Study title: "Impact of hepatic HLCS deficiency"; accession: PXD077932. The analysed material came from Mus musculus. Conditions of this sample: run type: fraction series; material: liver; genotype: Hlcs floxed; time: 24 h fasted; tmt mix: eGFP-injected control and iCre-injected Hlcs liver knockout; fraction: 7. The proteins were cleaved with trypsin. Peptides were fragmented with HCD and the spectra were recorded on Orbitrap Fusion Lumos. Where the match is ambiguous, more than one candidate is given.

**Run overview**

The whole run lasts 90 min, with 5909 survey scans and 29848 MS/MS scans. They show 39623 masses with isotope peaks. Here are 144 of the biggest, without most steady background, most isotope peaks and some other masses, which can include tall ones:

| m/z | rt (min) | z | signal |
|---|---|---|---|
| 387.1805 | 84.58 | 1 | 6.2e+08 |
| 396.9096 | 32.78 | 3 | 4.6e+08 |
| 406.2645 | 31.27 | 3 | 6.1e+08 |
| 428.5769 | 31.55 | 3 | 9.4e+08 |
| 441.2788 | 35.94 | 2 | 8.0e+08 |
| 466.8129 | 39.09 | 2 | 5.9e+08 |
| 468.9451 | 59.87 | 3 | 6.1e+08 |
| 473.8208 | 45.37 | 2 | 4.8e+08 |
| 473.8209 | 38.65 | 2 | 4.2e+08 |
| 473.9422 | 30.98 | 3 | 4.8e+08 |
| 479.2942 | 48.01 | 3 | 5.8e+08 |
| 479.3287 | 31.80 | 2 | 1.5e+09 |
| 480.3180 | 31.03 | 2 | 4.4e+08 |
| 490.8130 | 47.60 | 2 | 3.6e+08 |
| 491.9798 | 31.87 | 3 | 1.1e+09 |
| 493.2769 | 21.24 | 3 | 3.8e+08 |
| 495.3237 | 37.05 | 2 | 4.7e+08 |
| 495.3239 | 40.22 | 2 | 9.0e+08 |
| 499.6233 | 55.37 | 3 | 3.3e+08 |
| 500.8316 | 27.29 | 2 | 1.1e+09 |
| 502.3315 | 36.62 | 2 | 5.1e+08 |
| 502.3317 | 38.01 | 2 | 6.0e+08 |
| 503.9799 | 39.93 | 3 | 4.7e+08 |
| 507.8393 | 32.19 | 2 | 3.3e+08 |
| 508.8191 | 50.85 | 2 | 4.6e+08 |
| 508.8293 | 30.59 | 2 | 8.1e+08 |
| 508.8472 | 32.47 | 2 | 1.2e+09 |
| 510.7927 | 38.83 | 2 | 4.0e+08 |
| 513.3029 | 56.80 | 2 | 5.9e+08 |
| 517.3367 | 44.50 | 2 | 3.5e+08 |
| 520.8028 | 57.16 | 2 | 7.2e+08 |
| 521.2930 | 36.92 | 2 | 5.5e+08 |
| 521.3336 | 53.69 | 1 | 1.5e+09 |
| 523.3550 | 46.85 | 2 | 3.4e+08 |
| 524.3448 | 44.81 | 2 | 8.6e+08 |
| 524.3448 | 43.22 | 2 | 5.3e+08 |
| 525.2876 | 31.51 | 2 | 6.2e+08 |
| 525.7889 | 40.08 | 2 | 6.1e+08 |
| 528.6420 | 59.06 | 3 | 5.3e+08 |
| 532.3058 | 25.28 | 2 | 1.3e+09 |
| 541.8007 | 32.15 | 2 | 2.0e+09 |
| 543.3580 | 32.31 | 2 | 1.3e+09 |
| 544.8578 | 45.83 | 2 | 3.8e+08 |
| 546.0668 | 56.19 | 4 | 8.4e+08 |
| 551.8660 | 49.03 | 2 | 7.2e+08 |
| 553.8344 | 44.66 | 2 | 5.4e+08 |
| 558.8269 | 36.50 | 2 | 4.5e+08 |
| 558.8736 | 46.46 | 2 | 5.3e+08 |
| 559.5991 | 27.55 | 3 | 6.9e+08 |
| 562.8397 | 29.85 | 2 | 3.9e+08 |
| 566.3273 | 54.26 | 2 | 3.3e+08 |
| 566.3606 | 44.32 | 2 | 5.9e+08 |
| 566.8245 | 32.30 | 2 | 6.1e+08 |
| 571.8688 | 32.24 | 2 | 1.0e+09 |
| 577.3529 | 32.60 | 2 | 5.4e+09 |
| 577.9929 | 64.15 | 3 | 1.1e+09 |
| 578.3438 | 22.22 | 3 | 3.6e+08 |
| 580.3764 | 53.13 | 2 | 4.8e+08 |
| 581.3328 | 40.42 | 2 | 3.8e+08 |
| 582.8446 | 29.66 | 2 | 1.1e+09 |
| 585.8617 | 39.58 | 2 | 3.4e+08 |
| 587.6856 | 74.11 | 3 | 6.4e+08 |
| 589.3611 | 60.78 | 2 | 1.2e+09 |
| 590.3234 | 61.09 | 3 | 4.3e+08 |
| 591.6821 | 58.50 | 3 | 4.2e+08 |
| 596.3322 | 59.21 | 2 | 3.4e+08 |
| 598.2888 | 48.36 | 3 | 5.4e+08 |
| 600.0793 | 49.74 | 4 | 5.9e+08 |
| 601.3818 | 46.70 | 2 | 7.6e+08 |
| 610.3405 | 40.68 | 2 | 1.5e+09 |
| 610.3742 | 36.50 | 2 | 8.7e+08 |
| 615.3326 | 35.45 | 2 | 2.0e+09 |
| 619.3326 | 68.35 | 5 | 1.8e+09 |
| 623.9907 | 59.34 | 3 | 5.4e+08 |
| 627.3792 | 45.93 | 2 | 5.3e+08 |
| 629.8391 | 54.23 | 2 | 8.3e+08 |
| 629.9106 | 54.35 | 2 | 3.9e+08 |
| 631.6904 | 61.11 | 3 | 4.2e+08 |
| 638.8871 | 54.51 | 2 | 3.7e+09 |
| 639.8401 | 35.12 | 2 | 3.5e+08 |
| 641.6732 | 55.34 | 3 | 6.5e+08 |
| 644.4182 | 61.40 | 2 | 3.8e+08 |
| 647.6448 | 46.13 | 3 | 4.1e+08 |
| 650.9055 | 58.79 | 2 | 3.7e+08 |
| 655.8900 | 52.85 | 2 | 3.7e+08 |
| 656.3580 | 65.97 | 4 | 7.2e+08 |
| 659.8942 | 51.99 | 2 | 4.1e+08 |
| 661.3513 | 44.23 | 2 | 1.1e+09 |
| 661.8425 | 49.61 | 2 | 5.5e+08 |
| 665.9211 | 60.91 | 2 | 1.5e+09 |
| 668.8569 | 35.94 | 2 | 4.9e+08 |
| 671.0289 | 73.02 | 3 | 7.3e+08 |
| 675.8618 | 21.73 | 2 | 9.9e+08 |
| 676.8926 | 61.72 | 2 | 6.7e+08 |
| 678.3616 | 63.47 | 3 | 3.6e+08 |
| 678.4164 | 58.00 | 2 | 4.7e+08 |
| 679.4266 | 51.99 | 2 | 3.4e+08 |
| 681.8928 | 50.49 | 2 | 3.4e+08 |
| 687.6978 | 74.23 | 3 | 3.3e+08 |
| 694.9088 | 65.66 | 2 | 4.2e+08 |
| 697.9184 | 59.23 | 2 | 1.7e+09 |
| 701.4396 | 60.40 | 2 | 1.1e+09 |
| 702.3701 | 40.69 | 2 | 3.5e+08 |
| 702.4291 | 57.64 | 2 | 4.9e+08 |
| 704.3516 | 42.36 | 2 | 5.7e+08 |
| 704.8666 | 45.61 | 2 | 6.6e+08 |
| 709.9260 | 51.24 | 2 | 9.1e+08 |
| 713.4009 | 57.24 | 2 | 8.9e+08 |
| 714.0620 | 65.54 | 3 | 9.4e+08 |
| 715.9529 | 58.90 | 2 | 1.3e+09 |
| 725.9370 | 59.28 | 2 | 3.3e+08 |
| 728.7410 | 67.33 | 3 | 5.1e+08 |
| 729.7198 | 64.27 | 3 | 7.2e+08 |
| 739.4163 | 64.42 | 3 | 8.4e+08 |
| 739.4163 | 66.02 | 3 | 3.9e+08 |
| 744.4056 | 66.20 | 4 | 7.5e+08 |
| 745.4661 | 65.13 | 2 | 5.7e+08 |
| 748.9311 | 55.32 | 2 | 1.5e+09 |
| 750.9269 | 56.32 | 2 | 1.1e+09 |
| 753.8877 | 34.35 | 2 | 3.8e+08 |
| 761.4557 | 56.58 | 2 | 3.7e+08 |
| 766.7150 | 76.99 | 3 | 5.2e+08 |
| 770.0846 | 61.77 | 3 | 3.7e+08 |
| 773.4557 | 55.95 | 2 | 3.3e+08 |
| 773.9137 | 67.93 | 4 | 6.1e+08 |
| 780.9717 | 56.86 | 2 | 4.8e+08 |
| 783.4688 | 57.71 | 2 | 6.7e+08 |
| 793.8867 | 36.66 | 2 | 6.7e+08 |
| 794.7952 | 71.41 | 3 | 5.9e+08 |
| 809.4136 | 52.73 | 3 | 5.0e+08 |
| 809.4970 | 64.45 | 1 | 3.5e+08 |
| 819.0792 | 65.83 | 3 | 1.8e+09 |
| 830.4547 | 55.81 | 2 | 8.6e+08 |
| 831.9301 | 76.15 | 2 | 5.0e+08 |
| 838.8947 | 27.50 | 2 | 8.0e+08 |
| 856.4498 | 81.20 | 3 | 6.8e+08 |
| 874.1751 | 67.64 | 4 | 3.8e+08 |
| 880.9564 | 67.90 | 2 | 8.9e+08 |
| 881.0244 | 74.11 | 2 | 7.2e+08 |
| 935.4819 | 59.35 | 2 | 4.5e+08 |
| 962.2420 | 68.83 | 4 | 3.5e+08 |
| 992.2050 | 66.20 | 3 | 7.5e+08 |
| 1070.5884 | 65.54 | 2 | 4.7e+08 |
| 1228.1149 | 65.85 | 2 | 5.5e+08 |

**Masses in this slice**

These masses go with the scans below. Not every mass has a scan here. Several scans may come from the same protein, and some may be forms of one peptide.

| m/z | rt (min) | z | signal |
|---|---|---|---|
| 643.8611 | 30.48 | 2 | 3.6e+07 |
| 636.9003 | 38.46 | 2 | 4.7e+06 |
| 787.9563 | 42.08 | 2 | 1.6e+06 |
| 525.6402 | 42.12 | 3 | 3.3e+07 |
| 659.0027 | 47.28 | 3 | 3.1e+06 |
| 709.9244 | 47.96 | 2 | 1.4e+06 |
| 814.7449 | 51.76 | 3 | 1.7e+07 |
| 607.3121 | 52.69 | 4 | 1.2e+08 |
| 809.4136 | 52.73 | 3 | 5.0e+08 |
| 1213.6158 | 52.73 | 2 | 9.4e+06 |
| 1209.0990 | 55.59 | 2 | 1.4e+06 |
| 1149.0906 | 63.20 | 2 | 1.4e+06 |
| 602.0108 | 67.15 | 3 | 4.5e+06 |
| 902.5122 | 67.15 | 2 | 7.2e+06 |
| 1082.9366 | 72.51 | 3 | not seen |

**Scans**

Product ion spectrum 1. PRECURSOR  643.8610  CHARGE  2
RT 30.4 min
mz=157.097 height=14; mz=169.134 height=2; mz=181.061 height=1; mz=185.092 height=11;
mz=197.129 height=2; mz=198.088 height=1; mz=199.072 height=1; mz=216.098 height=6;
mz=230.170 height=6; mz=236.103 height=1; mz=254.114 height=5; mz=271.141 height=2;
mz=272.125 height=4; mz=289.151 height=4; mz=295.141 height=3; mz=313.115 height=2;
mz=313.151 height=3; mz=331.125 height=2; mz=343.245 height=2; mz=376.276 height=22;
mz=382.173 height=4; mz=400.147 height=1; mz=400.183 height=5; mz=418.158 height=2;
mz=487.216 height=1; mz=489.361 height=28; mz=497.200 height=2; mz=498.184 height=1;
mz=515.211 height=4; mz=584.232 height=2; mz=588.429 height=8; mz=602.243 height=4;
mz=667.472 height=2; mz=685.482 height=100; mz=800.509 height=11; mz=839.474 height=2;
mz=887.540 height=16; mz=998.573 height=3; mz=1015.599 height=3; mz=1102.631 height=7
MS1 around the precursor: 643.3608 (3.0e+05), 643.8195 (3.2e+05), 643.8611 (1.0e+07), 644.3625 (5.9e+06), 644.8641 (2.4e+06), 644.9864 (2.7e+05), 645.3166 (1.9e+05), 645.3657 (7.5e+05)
Leading candidate: SPSQSDPVLK(tmt) [0.99]
Protein: Glyoxalase domain-containing protein 4 (Glod4, Q9CPV4)
Peak annotations: 376.276 is y1 +K(tmt); 489.361 is y2 +L; 588.429 is y3 +V; 685.482 is y4 +P; 800.509 is y5 +D; 887.540 is y6 +S; 1015.599 is y7 +Q; 1102.631 is y8 +S; 185.092 is b2 +SP; 272.125 is b3 +S; 400.183 is b4 +Q; 487.216 is b5 +S; 602.243 is b6 +D; 667.472 is y4-H2O; 998.573 is y7-NH3; 254.114 is b3-H2O; 382.173 is b4-H2O; 584.232 is b6-H2O; 157.097 is a2; 169.134 is int PV-CO; 197.129 is int PV; 198.088 is int SQ-H2O; 216.098 is int SQ; 295.141 is int PSQ-H2O; 313.115 is int QSD-H2O; 313.151 is int PSQ; 331.125 is int QSD; 418.158 is int SQSD; 515.211 is int PSQSD; 230.170 is tag ion

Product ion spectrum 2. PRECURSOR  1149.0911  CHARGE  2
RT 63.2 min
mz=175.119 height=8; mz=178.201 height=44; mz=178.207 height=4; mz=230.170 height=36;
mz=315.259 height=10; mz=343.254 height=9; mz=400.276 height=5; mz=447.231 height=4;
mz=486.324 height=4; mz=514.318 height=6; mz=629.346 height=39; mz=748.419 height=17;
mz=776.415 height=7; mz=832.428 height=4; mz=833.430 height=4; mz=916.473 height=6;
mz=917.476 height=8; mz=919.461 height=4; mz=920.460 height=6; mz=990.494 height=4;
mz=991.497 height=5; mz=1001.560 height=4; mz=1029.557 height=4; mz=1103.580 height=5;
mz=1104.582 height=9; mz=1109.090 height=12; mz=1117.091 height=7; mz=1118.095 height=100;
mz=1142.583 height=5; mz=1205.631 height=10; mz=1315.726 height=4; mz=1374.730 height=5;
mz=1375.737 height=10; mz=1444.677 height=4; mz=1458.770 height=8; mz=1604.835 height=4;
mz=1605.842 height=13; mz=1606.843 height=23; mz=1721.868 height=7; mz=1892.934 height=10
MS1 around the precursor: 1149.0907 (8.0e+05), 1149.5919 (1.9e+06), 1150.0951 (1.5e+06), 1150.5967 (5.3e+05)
Leading candidate: (tmt)-LGNDFM(ox)GITLASSQAVSNAR [0.99]
Protein: Glyoxalase domain-containing protein 4 (Glod4, Q9CPV4)
Peak annotations: 175.119 is y1 +R; 447.231 is y4 +SNA; 832.428 is y8; 919.461 is y9 +S; 990.494 is y10 +A; 1103.580 is y11 +L; 1374.730 is y14 +GIT; 343.254 is b1 +(tmt)-L; 400.276 is b2 +G; 514.318 is b3 +N; 629.346 is b4 +D; 776.415 is b5 +F; 1604.835 is y16-CH4SO; 916.473 is b7-CH4SO; 1029.557 is b8-CH4SO; 315.259 is a1; 486.324 is a3; 748.419 is a5; 1117.091 is precursor-CH4SO²⁺; 230.170 is tag ion

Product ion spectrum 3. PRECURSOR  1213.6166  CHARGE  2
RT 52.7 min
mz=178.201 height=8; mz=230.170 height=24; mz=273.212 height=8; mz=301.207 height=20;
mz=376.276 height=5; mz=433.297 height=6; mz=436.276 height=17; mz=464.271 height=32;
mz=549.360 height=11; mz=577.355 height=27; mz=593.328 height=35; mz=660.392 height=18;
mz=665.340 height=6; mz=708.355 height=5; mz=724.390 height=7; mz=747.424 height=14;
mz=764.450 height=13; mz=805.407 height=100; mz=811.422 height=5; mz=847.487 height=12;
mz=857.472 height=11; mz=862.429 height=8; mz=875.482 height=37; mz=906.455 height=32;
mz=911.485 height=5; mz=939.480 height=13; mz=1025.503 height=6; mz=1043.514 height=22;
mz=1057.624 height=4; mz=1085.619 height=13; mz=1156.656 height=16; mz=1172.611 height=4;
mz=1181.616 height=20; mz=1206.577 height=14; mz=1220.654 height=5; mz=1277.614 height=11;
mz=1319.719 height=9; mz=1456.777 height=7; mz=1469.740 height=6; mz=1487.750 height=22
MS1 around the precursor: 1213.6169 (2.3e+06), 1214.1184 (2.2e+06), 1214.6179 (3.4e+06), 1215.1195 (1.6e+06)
Leading candidate: (tmt)-AYLM(ox)SQPLAYHTPDC(cam)GK(tmt) [0.99]
Protein: Betaine--homocysteine S-methyltransferase 1 (Bhmt, O35490)
Peak annotations: 376.276 is y1 +K(tmt); 433.297 is y2 +G; 593.328 is y3 +C(cam); 708.355 is y4 +D; 805.407 is y5 +P; 906.455 is y6 +T; 1043.514 is y7 +H; 1206.577 is y8 +Y; 1277.614 is y9 +A; 1487.750 is y11 +PL; 301.207 is b1 +(tmt)-A; 464.271 is b2 +Y; 577.355 is b3 +L; 724.390 is b4 +M(ox); 811.422 is b5 +S; 939.480 is b6 +Q; 1220.654 is b9 +PLA; 1025.503 is y7-H2O; 1469.740 is y11-H2O; 660.392 is b4-CH4SO; 747.424 is b5-CH4SO; 875.482 is b6-CH4SO; 1085.619 is b8-CH4SO; 1156.656 is b9-CH4SO; 1319.719 is b10-CH4SO; 1456.777 is b11-CH4SO; 273.212 is a1; 436.276 is a2; 549.360 is a3; 911.485 is a6; 1181.616 is precursor-CH4SO²⁺; 230.170 is tag ion

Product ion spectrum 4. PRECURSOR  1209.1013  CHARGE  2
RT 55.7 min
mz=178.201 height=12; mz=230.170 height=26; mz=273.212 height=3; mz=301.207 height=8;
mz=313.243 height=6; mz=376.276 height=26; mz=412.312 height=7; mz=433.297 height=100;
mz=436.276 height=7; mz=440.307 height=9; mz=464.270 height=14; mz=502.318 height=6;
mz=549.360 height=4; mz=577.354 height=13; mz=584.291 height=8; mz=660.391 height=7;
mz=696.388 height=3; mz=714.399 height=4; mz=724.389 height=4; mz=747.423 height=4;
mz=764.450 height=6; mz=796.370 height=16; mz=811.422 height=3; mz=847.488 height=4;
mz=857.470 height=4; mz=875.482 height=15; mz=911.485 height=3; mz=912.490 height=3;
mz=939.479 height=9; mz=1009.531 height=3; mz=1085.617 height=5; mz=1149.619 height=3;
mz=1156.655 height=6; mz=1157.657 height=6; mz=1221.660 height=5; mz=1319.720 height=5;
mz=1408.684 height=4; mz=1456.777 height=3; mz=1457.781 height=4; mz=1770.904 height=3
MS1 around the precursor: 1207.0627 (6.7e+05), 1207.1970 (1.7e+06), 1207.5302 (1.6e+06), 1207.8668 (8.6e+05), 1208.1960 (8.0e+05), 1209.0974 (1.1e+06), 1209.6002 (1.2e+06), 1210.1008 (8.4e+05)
Compared with scan 3, this peptide measures about 9.03 Da lighter. Recurring here: that scan's b1, b2, b3, b4, b5, b6, y1 and y2. Shifted by that mass: that scan's y3 to 584.291, y5 to 796.370.
Leading candidate: (tmt)-AYLM(ox)SQPLAYHTPDC(triox)GK(tmt) [0.90]
Protein: Betaine--homocysteine S-methyltransferase 1 (Bhmt, O35490)
Peak annotations: 376.276 is y1 +K(tmt); 433.297 is y2 +G; 584.291 is y3 +C(triox); 796.370 is y5 +PD; 301.207 is b1 +(tmt)-A; 464.270 is b2 +Y; 577.354 is b3 +L; 724.389 is b4 +M(ox); 811.422 is b5 +S; 939.479 is b6 +Q; 1149.619 is b8 +PL; 660.391 is b4-CH4SO; 747.423 is b5-CH4SO; 875.482 is b6-CH4SO; 1085.617 is b8-CH4SO; 1156.655 is b9-CH4SO; 1319.720 is b10-CH4SO; 1456.777 is b11-CH4SO; 273.212 is a1; 436.276 is a2; 549.360 is a3; 911.485 is a6; 230.170 is tag ion; 1157.657 is b9-CH4SO 13C; 1457.781 is b11-CH4SO 13C

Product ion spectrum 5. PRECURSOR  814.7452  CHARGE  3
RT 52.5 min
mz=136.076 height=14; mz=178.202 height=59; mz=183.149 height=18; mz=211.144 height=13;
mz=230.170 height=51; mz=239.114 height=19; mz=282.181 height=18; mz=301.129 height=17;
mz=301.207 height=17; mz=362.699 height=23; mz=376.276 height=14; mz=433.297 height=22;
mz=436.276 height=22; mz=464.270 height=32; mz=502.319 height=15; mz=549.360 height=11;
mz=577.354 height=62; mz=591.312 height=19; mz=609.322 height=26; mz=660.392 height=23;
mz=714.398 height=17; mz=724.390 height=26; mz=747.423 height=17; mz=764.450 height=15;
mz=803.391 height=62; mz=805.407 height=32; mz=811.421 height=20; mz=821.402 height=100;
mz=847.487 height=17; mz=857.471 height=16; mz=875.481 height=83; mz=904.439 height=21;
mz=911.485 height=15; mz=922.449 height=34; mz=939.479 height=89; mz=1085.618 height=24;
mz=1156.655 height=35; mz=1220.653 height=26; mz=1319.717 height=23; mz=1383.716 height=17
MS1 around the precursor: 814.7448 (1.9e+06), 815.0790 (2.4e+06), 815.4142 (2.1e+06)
Compared with scan 3, the neutral mass is about 16.00 Da heavier. Shared peaks include that scan's b2, b3, b4, b5, b6, b9, y1 and y2. Moved by the same mass: that scan's y5 to 821.402, y6 to 922.449.
Leading candidate: (tmt)-AYLM(ox)SQPLAYHTP(ox)DC(cam)GK(tmt) [0.65]
Protein: Betaine--homocysteine S-methyltransferase 1 (Bhmt, O35490), if the peptide is right
Peak annotations: 376.276 is y1 +K(tmt); 433.297 is y2 +G; 821.402 is y5 +P(ox)DC(cam); 922.449 is y6 +T; 301.207 is b1 +(tmt)-A; 464.270 is b2 +Y; 577.354 is b3 +L; 724.390 is b4 +M(ox); 811.421 is b5 +S; 939.479 is b6 +Q; 1220.653 is b9 +PLA; 1383.716 is b10 +Y; 803.391 is y5-H2O; 904.439 is y6-H2O; 660.392 is b4-CH4SO; 747.423 is b5-CH4SO; 875.481 is b6-CH4SO; 1085.618 is b8-CH4SO; 1156.655 is b9-CH4SO; 1319.717 is b10-CH4SO; 436.276 is a2; 549.360 is a3; 911.485 is a6; 183.149 is int PL-CO; 211.144 is int PL; 239.114 is int HT; 282.181 is int PLA; 301.129 is int YH; 136.076 is imm(Y); 230.170 is tag ion

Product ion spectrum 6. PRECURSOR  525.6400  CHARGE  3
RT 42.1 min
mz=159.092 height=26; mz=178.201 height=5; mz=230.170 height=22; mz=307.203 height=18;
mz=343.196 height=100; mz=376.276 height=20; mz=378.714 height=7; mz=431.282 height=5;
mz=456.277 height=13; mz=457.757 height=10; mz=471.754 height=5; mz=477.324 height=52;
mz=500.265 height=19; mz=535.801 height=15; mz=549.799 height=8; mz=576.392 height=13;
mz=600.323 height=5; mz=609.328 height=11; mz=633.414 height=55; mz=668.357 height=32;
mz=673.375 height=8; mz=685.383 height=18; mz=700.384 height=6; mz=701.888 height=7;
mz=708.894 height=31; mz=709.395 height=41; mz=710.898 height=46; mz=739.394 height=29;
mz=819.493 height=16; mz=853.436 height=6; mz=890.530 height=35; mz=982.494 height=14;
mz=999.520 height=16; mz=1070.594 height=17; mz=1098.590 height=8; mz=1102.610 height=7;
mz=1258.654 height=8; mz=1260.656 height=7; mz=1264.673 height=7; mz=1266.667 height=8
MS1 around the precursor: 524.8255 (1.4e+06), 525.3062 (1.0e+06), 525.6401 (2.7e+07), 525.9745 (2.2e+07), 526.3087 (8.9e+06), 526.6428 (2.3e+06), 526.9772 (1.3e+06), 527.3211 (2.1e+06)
Leading candidate: (tmt)-SRPDAWGVTK(tmt) [0.99]
Protein: Betaine--homocysteine S-methyltransferase 1 (Bhmt, O35490)
Peak annotations: 376.276 is y1 +K(tmt); 477.324 is y2 +T; 576.392 is y3 +V; 633.414 is y4 +G; 819.493 is y5 +W; 890.530 is y6 +A; 1102.610 is y8 +PD; 685.383 is b4; 343.196 is b4²⁺; 378.714 is b5²⁺ +A; 471.754 is b6²⁺ +W; 999.520 is b7 +G; 500.265 is b7²⁺; 1098.590 is b8 +V; 549.799 is b8²⁺; 600.323 is b9²⁺ +T; 456.277 is b2-NH3; 668.357 is b4-NH3; 739.394 is b5-NH3; 982.494 is b7-NH3; 1070.594 is a8; 159.092 is imm(W); 230.170 is tag ion

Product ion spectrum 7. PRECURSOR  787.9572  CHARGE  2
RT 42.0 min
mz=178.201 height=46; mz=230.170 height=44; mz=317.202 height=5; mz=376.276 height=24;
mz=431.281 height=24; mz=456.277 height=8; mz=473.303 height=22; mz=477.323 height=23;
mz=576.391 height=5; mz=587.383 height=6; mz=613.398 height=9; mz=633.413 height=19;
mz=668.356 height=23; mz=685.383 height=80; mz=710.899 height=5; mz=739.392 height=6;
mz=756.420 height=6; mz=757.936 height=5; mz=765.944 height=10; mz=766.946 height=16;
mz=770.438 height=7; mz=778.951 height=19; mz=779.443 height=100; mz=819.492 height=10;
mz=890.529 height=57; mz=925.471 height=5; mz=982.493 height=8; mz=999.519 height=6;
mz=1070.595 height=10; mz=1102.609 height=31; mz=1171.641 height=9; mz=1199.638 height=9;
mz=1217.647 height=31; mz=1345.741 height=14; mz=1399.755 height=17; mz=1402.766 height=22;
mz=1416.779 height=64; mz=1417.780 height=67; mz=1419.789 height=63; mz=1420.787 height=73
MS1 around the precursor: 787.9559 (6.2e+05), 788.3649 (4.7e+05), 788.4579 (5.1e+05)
Same neutral mass as scan 6, in a different charge state and at about the same time. Recurring here: scan 6's b7, y1, y2, y3, y4, y5, y6 and y8.
Leading candidate: (tmt)-SRPDAWGVTK(tmt) [0.99]
Protein: Betaine--homocysteine S-methyltransferase 1 (Bhmt, O35490)
Peak annotations: 376.276 is y1 +K(tmt); 477.323 is y2 +T; 576.391 is y3 +V; 633.413 is y4 +G; 819.492 is y5 +W; 890.529 is y6 +A; 1102.609 is y8 +PD; 317.202 is b1 +(tmt)-S; 473.303 is b2 +R; 685.383 is b4 +PD; 756.420 is b5 +A; 999.519 is b7 +WG; 1199.638 is b9 +VT; 456.277 is b2-NH3; 668.356 is b4-NH3; 739.392 is b5-NH3; 925.471 is b6-NH3; 982.493 is b7-NH3; 1171.641 is a9; 778.951 is precursor-H2O²⁺; 779.443 is precursor-NH3²⁺; 230.170 is tag ion

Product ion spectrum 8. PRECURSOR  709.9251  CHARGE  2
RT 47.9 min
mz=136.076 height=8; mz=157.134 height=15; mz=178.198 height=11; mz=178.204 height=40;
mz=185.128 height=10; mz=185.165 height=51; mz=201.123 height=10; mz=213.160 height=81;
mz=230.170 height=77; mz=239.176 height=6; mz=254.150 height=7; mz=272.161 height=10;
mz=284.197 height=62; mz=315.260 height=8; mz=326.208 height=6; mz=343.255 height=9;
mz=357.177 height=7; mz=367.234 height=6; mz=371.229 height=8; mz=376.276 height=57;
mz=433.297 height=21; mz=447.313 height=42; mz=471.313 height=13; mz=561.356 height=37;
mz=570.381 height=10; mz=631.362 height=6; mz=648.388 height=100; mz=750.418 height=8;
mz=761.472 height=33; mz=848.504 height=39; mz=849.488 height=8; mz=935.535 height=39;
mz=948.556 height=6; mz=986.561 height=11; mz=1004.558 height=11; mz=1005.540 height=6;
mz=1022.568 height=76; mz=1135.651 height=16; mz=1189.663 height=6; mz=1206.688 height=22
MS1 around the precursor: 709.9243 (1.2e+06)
Leading candidate: IVALSSSLSNAK(tmt) [0.99]
Protein: U5 small nuclear ribonucleoprotein 200 kDa helicase (Snrnp200, Q6P4T2)
Peak annotations: 376.276 is y1 +K(tmt); 447.313 is y2 +A; 561.356 is y3 +N; 648.388 is y4 +S; 761.472 is y5 +L; 848.504 is y6 +S; 935.535 is y7 +S; 1022.568 is y8 +S; 1135.651 is y9 +L; 1206.688 is y10 +A; 213.160 is b2 +IV; 284.197 is b3 +A; 631.362 is y4-NH3; 1004.558 is y8-H2O; 1005.540 is y8-NH3; 1189.663 is y10-NH3; 185.165 is a2; 157.134 is int AL-CO; 185.128 is int AL; 201.123 is int LS; 254.150 is int ALS-H2O; 272.161 is int ALS; 371.229 is int VALS; 230.170 is tag ion

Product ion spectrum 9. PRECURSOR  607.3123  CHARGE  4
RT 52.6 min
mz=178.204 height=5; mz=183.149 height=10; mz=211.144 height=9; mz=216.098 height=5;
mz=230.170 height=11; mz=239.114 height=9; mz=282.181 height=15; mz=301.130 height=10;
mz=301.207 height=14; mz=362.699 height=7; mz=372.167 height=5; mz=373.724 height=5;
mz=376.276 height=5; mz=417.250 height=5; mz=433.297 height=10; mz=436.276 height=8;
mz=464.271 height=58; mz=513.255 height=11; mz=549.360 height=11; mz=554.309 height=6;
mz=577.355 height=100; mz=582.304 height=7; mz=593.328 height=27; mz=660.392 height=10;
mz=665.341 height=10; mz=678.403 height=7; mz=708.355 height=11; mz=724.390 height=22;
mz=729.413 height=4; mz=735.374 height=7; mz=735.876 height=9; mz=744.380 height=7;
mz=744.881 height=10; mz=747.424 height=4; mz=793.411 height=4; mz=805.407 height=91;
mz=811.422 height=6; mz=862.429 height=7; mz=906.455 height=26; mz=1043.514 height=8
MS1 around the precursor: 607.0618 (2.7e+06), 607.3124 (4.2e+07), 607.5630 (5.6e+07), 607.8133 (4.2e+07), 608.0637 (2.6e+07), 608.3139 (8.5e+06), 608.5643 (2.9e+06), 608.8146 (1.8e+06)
Same neutral mass as scan 3, at another charge and at about the same time. Recurring here: scan 3's b5, y1, y2, y3, y4, y5, y6 and y7.
Leading candidate: (tmt)-AYLM(ox)SQPLAYHTPDC(cam)GK(tmt) [0.99]
Protein: Betaine--homocysteine S-methyltransferase 1 (Bhmt, O35490)
Peak annotations: 376.276 is y1 +K(tmt); 433.297 is y2 +G; 593.328 is y3 +C(cam); 708.355 is y4 +D; 805.407 is y5 +P; 906.455 is y6 +T; 1043.514 is y7 +H; 744.380 is y11²⁺; 301.207 is b1 +(tmt)-A; 464.271 is b2 +Y; 577.355 is b3 +L; 724.390 is b4 +M(ox); 811.422 is b5 +S; 513.255 is y7-H2O²⁺; 735.374 is y11-H2O²⁺; 660.392 is b4-CH4SO; 747.424 is b5-CH4SO; 793.411 is b5-H2O; 436.276 is a2; 549.360 is a3; 183.149 is int PL-CO; 211.144 is int PL; 216.098 is int SQ; 239.114 is int HT; 282.181 is int PLA; 301.130 is int YH; 372.167 is int AYH; 582.304 is int PLAYH; 230.170 is tag ion; 735.876 is y11-H2O²⁺ 13C; 744.881 is y11²⁺ 13C

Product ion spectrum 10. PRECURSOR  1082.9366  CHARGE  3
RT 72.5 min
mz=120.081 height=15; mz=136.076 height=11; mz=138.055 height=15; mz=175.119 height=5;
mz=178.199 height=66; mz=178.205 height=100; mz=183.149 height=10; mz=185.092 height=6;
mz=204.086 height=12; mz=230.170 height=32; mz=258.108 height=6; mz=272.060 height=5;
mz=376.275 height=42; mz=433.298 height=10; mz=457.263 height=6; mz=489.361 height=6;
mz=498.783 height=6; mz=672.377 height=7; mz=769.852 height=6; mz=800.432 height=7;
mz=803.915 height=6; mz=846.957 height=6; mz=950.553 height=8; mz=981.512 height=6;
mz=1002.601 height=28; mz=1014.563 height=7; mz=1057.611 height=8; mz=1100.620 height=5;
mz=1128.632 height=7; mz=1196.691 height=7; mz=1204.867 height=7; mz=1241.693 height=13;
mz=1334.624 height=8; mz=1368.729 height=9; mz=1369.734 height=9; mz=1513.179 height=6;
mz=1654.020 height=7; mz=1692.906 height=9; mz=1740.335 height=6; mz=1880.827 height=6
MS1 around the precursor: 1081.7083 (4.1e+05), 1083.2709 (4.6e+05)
Leading candidate: (tmt)-ALEEQLTNLILSPAGAQEHPEVTSLK(tmt) [0.90]
Protein: Angiopoietin-related protein 3 (Angptl3, Q9R182)
Peak annotations: 376.275 is y1 +K(tmt); 489.361 is y2 +L; 1002.601 is y7; 1692.906 is y14; 846.957 is y14²⁺; 672.377 is b4; 800.432 is b5 +Q; 1014.563 is b7 +LT; 1241.693 is b9 +NL; 230.170 is tag ion

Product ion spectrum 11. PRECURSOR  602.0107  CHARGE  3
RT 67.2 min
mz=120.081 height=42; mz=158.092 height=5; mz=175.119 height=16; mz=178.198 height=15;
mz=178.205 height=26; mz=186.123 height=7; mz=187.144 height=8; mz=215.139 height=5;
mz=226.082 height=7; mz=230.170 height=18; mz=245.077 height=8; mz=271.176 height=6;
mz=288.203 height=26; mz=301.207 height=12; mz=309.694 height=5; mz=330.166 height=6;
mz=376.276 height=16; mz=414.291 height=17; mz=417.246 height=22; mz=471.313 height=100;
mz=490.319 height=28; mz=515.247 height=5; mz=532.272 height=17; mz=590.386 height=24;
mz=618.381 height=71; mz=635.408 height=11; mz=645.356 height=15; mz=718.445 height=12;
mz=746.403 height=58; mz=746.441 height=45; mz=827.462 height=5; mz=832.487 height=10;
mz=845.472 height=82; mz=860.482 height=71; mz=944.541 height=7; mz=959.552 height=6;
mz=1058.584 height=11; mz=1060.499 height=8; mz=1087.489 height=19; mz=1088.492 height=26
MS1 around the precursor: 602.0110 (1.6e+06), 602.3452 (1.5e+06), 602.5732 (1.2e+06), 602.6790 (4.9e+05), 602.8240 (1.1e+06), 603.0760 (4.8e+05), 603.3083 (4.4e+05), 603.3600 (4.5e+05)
Leading candidate: (tmt)-ALGFQNVVTIDELR [0.99]
Protein: Haloacid dehalogenase-like hydrolase domain-containing 5 (Hdhd5, Q91WM2)
Peak annotations: 175.119 is y1 +R; 288.203 is y2 +L; 417.246 is y3 +E; 532.272 is y4 +D; 645.356 is y5 +I; 746.403 is y6 +T; 845.472 is y7 +V; 944.541 is y8 +V; 1058.584 is y9 +N; 301.207 is b1 +(tmt)-A; 414.291 is b2 +L; 471.313 is b3 +G; 618.381 is b4 +F; 746.441 is b5 +Q; 860.482 is b6 +N; 959.552 is b7 +V; 158.092 is y1-NH3; 271.176 is y2-NH3; 515.247 is y4-NH3; 827.462 is y7-H2O; 590.386 is a4; 718.445 is a5; 832.487 is a6; 187.144 is int TI-CO; 215.139 is int TI; 245.077 is int DE; 330.166 is int TID; 120.081 is imm(F); 230.170 is tag ion

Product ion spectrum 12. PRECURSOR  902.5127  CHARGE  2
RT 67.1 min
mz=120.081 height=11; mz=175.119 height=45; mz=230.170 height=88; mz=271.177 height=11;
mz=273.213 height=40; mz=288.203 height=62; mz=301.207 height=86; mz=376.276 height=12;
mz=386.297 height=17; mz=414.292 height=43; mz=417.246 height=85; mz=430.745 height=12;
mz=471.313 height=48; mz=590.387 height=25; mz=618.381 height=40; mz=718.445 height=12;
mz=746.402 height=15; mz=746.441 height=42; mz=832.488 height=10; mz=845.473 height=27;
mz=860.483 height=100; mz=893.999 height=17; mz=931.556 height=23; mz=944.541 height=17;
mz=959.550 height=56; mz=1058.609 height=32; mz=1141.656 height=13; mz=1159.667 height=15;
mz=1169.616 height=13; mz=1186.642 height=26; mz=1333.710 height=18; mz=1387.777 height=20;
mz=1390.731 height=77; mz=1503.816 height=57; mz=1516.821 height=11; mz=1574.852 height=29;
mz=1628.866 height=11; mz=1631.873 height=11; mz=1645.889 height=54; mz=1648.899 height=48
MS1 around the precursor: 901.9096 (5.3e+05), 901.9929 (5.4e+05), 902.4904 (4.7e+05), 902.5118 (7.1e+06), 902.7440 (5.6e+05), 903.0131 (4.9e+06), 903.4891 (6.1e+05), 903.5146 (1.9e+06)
Same neutral mass as scan 11, in a different charge state and at about the same time. Recurring here: that scan's b6, b7, y1, y2, y3, y6, y7 and y8.
Leading candidate: (tmt)-ALGFQNVVTIDELR [0.99]
Protein: Haloacid dehalogenase-like hydrolase domain-containing 5 (Hdhd5, Q91WM2)
Peak annotations: 175.119 is y1 +R; 288.203 is y2 +L; 417.246 is y3 +E; 746.402 is y6 +TID; 845.473 is y7 +V; 944.541 is y8 +V; 1186.642 is y10 +QN; 1333.710 is y11 +F; 1390.731 is y12 +G; 1503.816 is y13 +L; 301.207 is b1 +(tmt)-A; 414.292 is b2 +L; 471.313 is b3 +G; 618.381 is b4 +F; 746.441 is b5 +Q; 860.483 is b6 +N; 959.550 is b7 +V; 1159.667 is b9 +VT; 1387.777 is b11 +ID; 1516.821 is b12 +E; 271.177 is y2-NH3; 1169.616 is y10-NH3; 1141.656 is b9-H2O; 273.213 is a1; 386.297 is a2; 590.387 is a4; 718.445 is a5; 832.488 is a6; 931.556 is a7; 893.999 is precursor-NH3²⁺; 120.081 is imm(F); 230.170 is tag ion

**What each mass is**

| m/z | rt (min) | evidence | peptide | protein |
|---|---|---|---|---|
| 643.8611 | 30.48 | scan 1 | SPSQSDPVLK(tmt) | Glod4 |
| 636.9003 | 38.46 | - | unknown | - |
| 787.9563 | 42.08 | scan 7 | (tmt)-SRPDAWGVTK(tmt) | Bhmt |
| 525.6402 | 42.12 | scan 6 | (tmt)-SRPDAWGVTK(tmt) | Bhmt |
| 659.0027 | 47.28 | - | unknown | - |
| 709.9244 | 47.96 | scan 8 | IVALSSSLSNAK(tmt) | Snrnp200 |
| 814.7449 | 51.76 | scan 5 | (tmt)-AYLM(ox)SQPLAYHTP(ox)DC(cam)GK(tmt) (uncertain) | Bhmt, if the peptide is right |
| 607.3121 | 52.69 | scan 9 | (tmt)-AYLM(ox)SQPLAYHTPDC(cam)GK(tmt) | Bhmt |
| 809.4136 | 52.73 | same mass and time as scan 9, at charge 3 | (tmt)-AYLM(ox)SQPLAYHTPDC(cam)GK(tmt) | Bhmt |
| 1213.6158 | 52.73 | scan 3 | (tmt)-AYLM(ox)SQPLAYHTPDC(cam)GK(tmt) | Bhmt |
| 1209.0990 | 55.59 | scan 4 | (tmt)-AYLM(ox)SQPLAYHTPDC(triox)GK(tmt) | Bhmt |
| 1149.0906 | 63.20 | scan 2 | (tmt)-LGNDFM(ox)GITLASSQAVSNAR | Glod4 |
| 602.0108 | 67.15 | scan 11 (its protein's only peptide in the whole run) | (tmt)-ALGFQNVVTIDELR | Hdhd5 (rests on one peptide) |
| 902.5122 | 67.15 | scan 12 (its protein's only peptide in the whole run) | (tmt)-ALGFQNVVTIDELR | Hdhd5 (rests on one peptide) |
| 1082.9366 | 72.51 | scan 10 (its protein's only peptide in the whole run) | (tmt)-ALEEQLTNLILSPAGAQEHPEVTSLK(tmt) | Angptl3 (rests on one peptide) |

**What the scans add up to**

- Scans 1 and 2: 2 peptides of Glyoxalase domain-containing protein 4 (Glod4, Q9CPV4). These scans cover residues 82-101 and 131-140 of its 298 residues.
- Scans 3, 4, 6, 7 and 9: 2 peptides of Betaine--homocysteine S-methyltransferase 1 (Bhmt, O35490). These scans cover residues 242-258 and 368-377 of its 407 residues. Scan 5 may belong here too.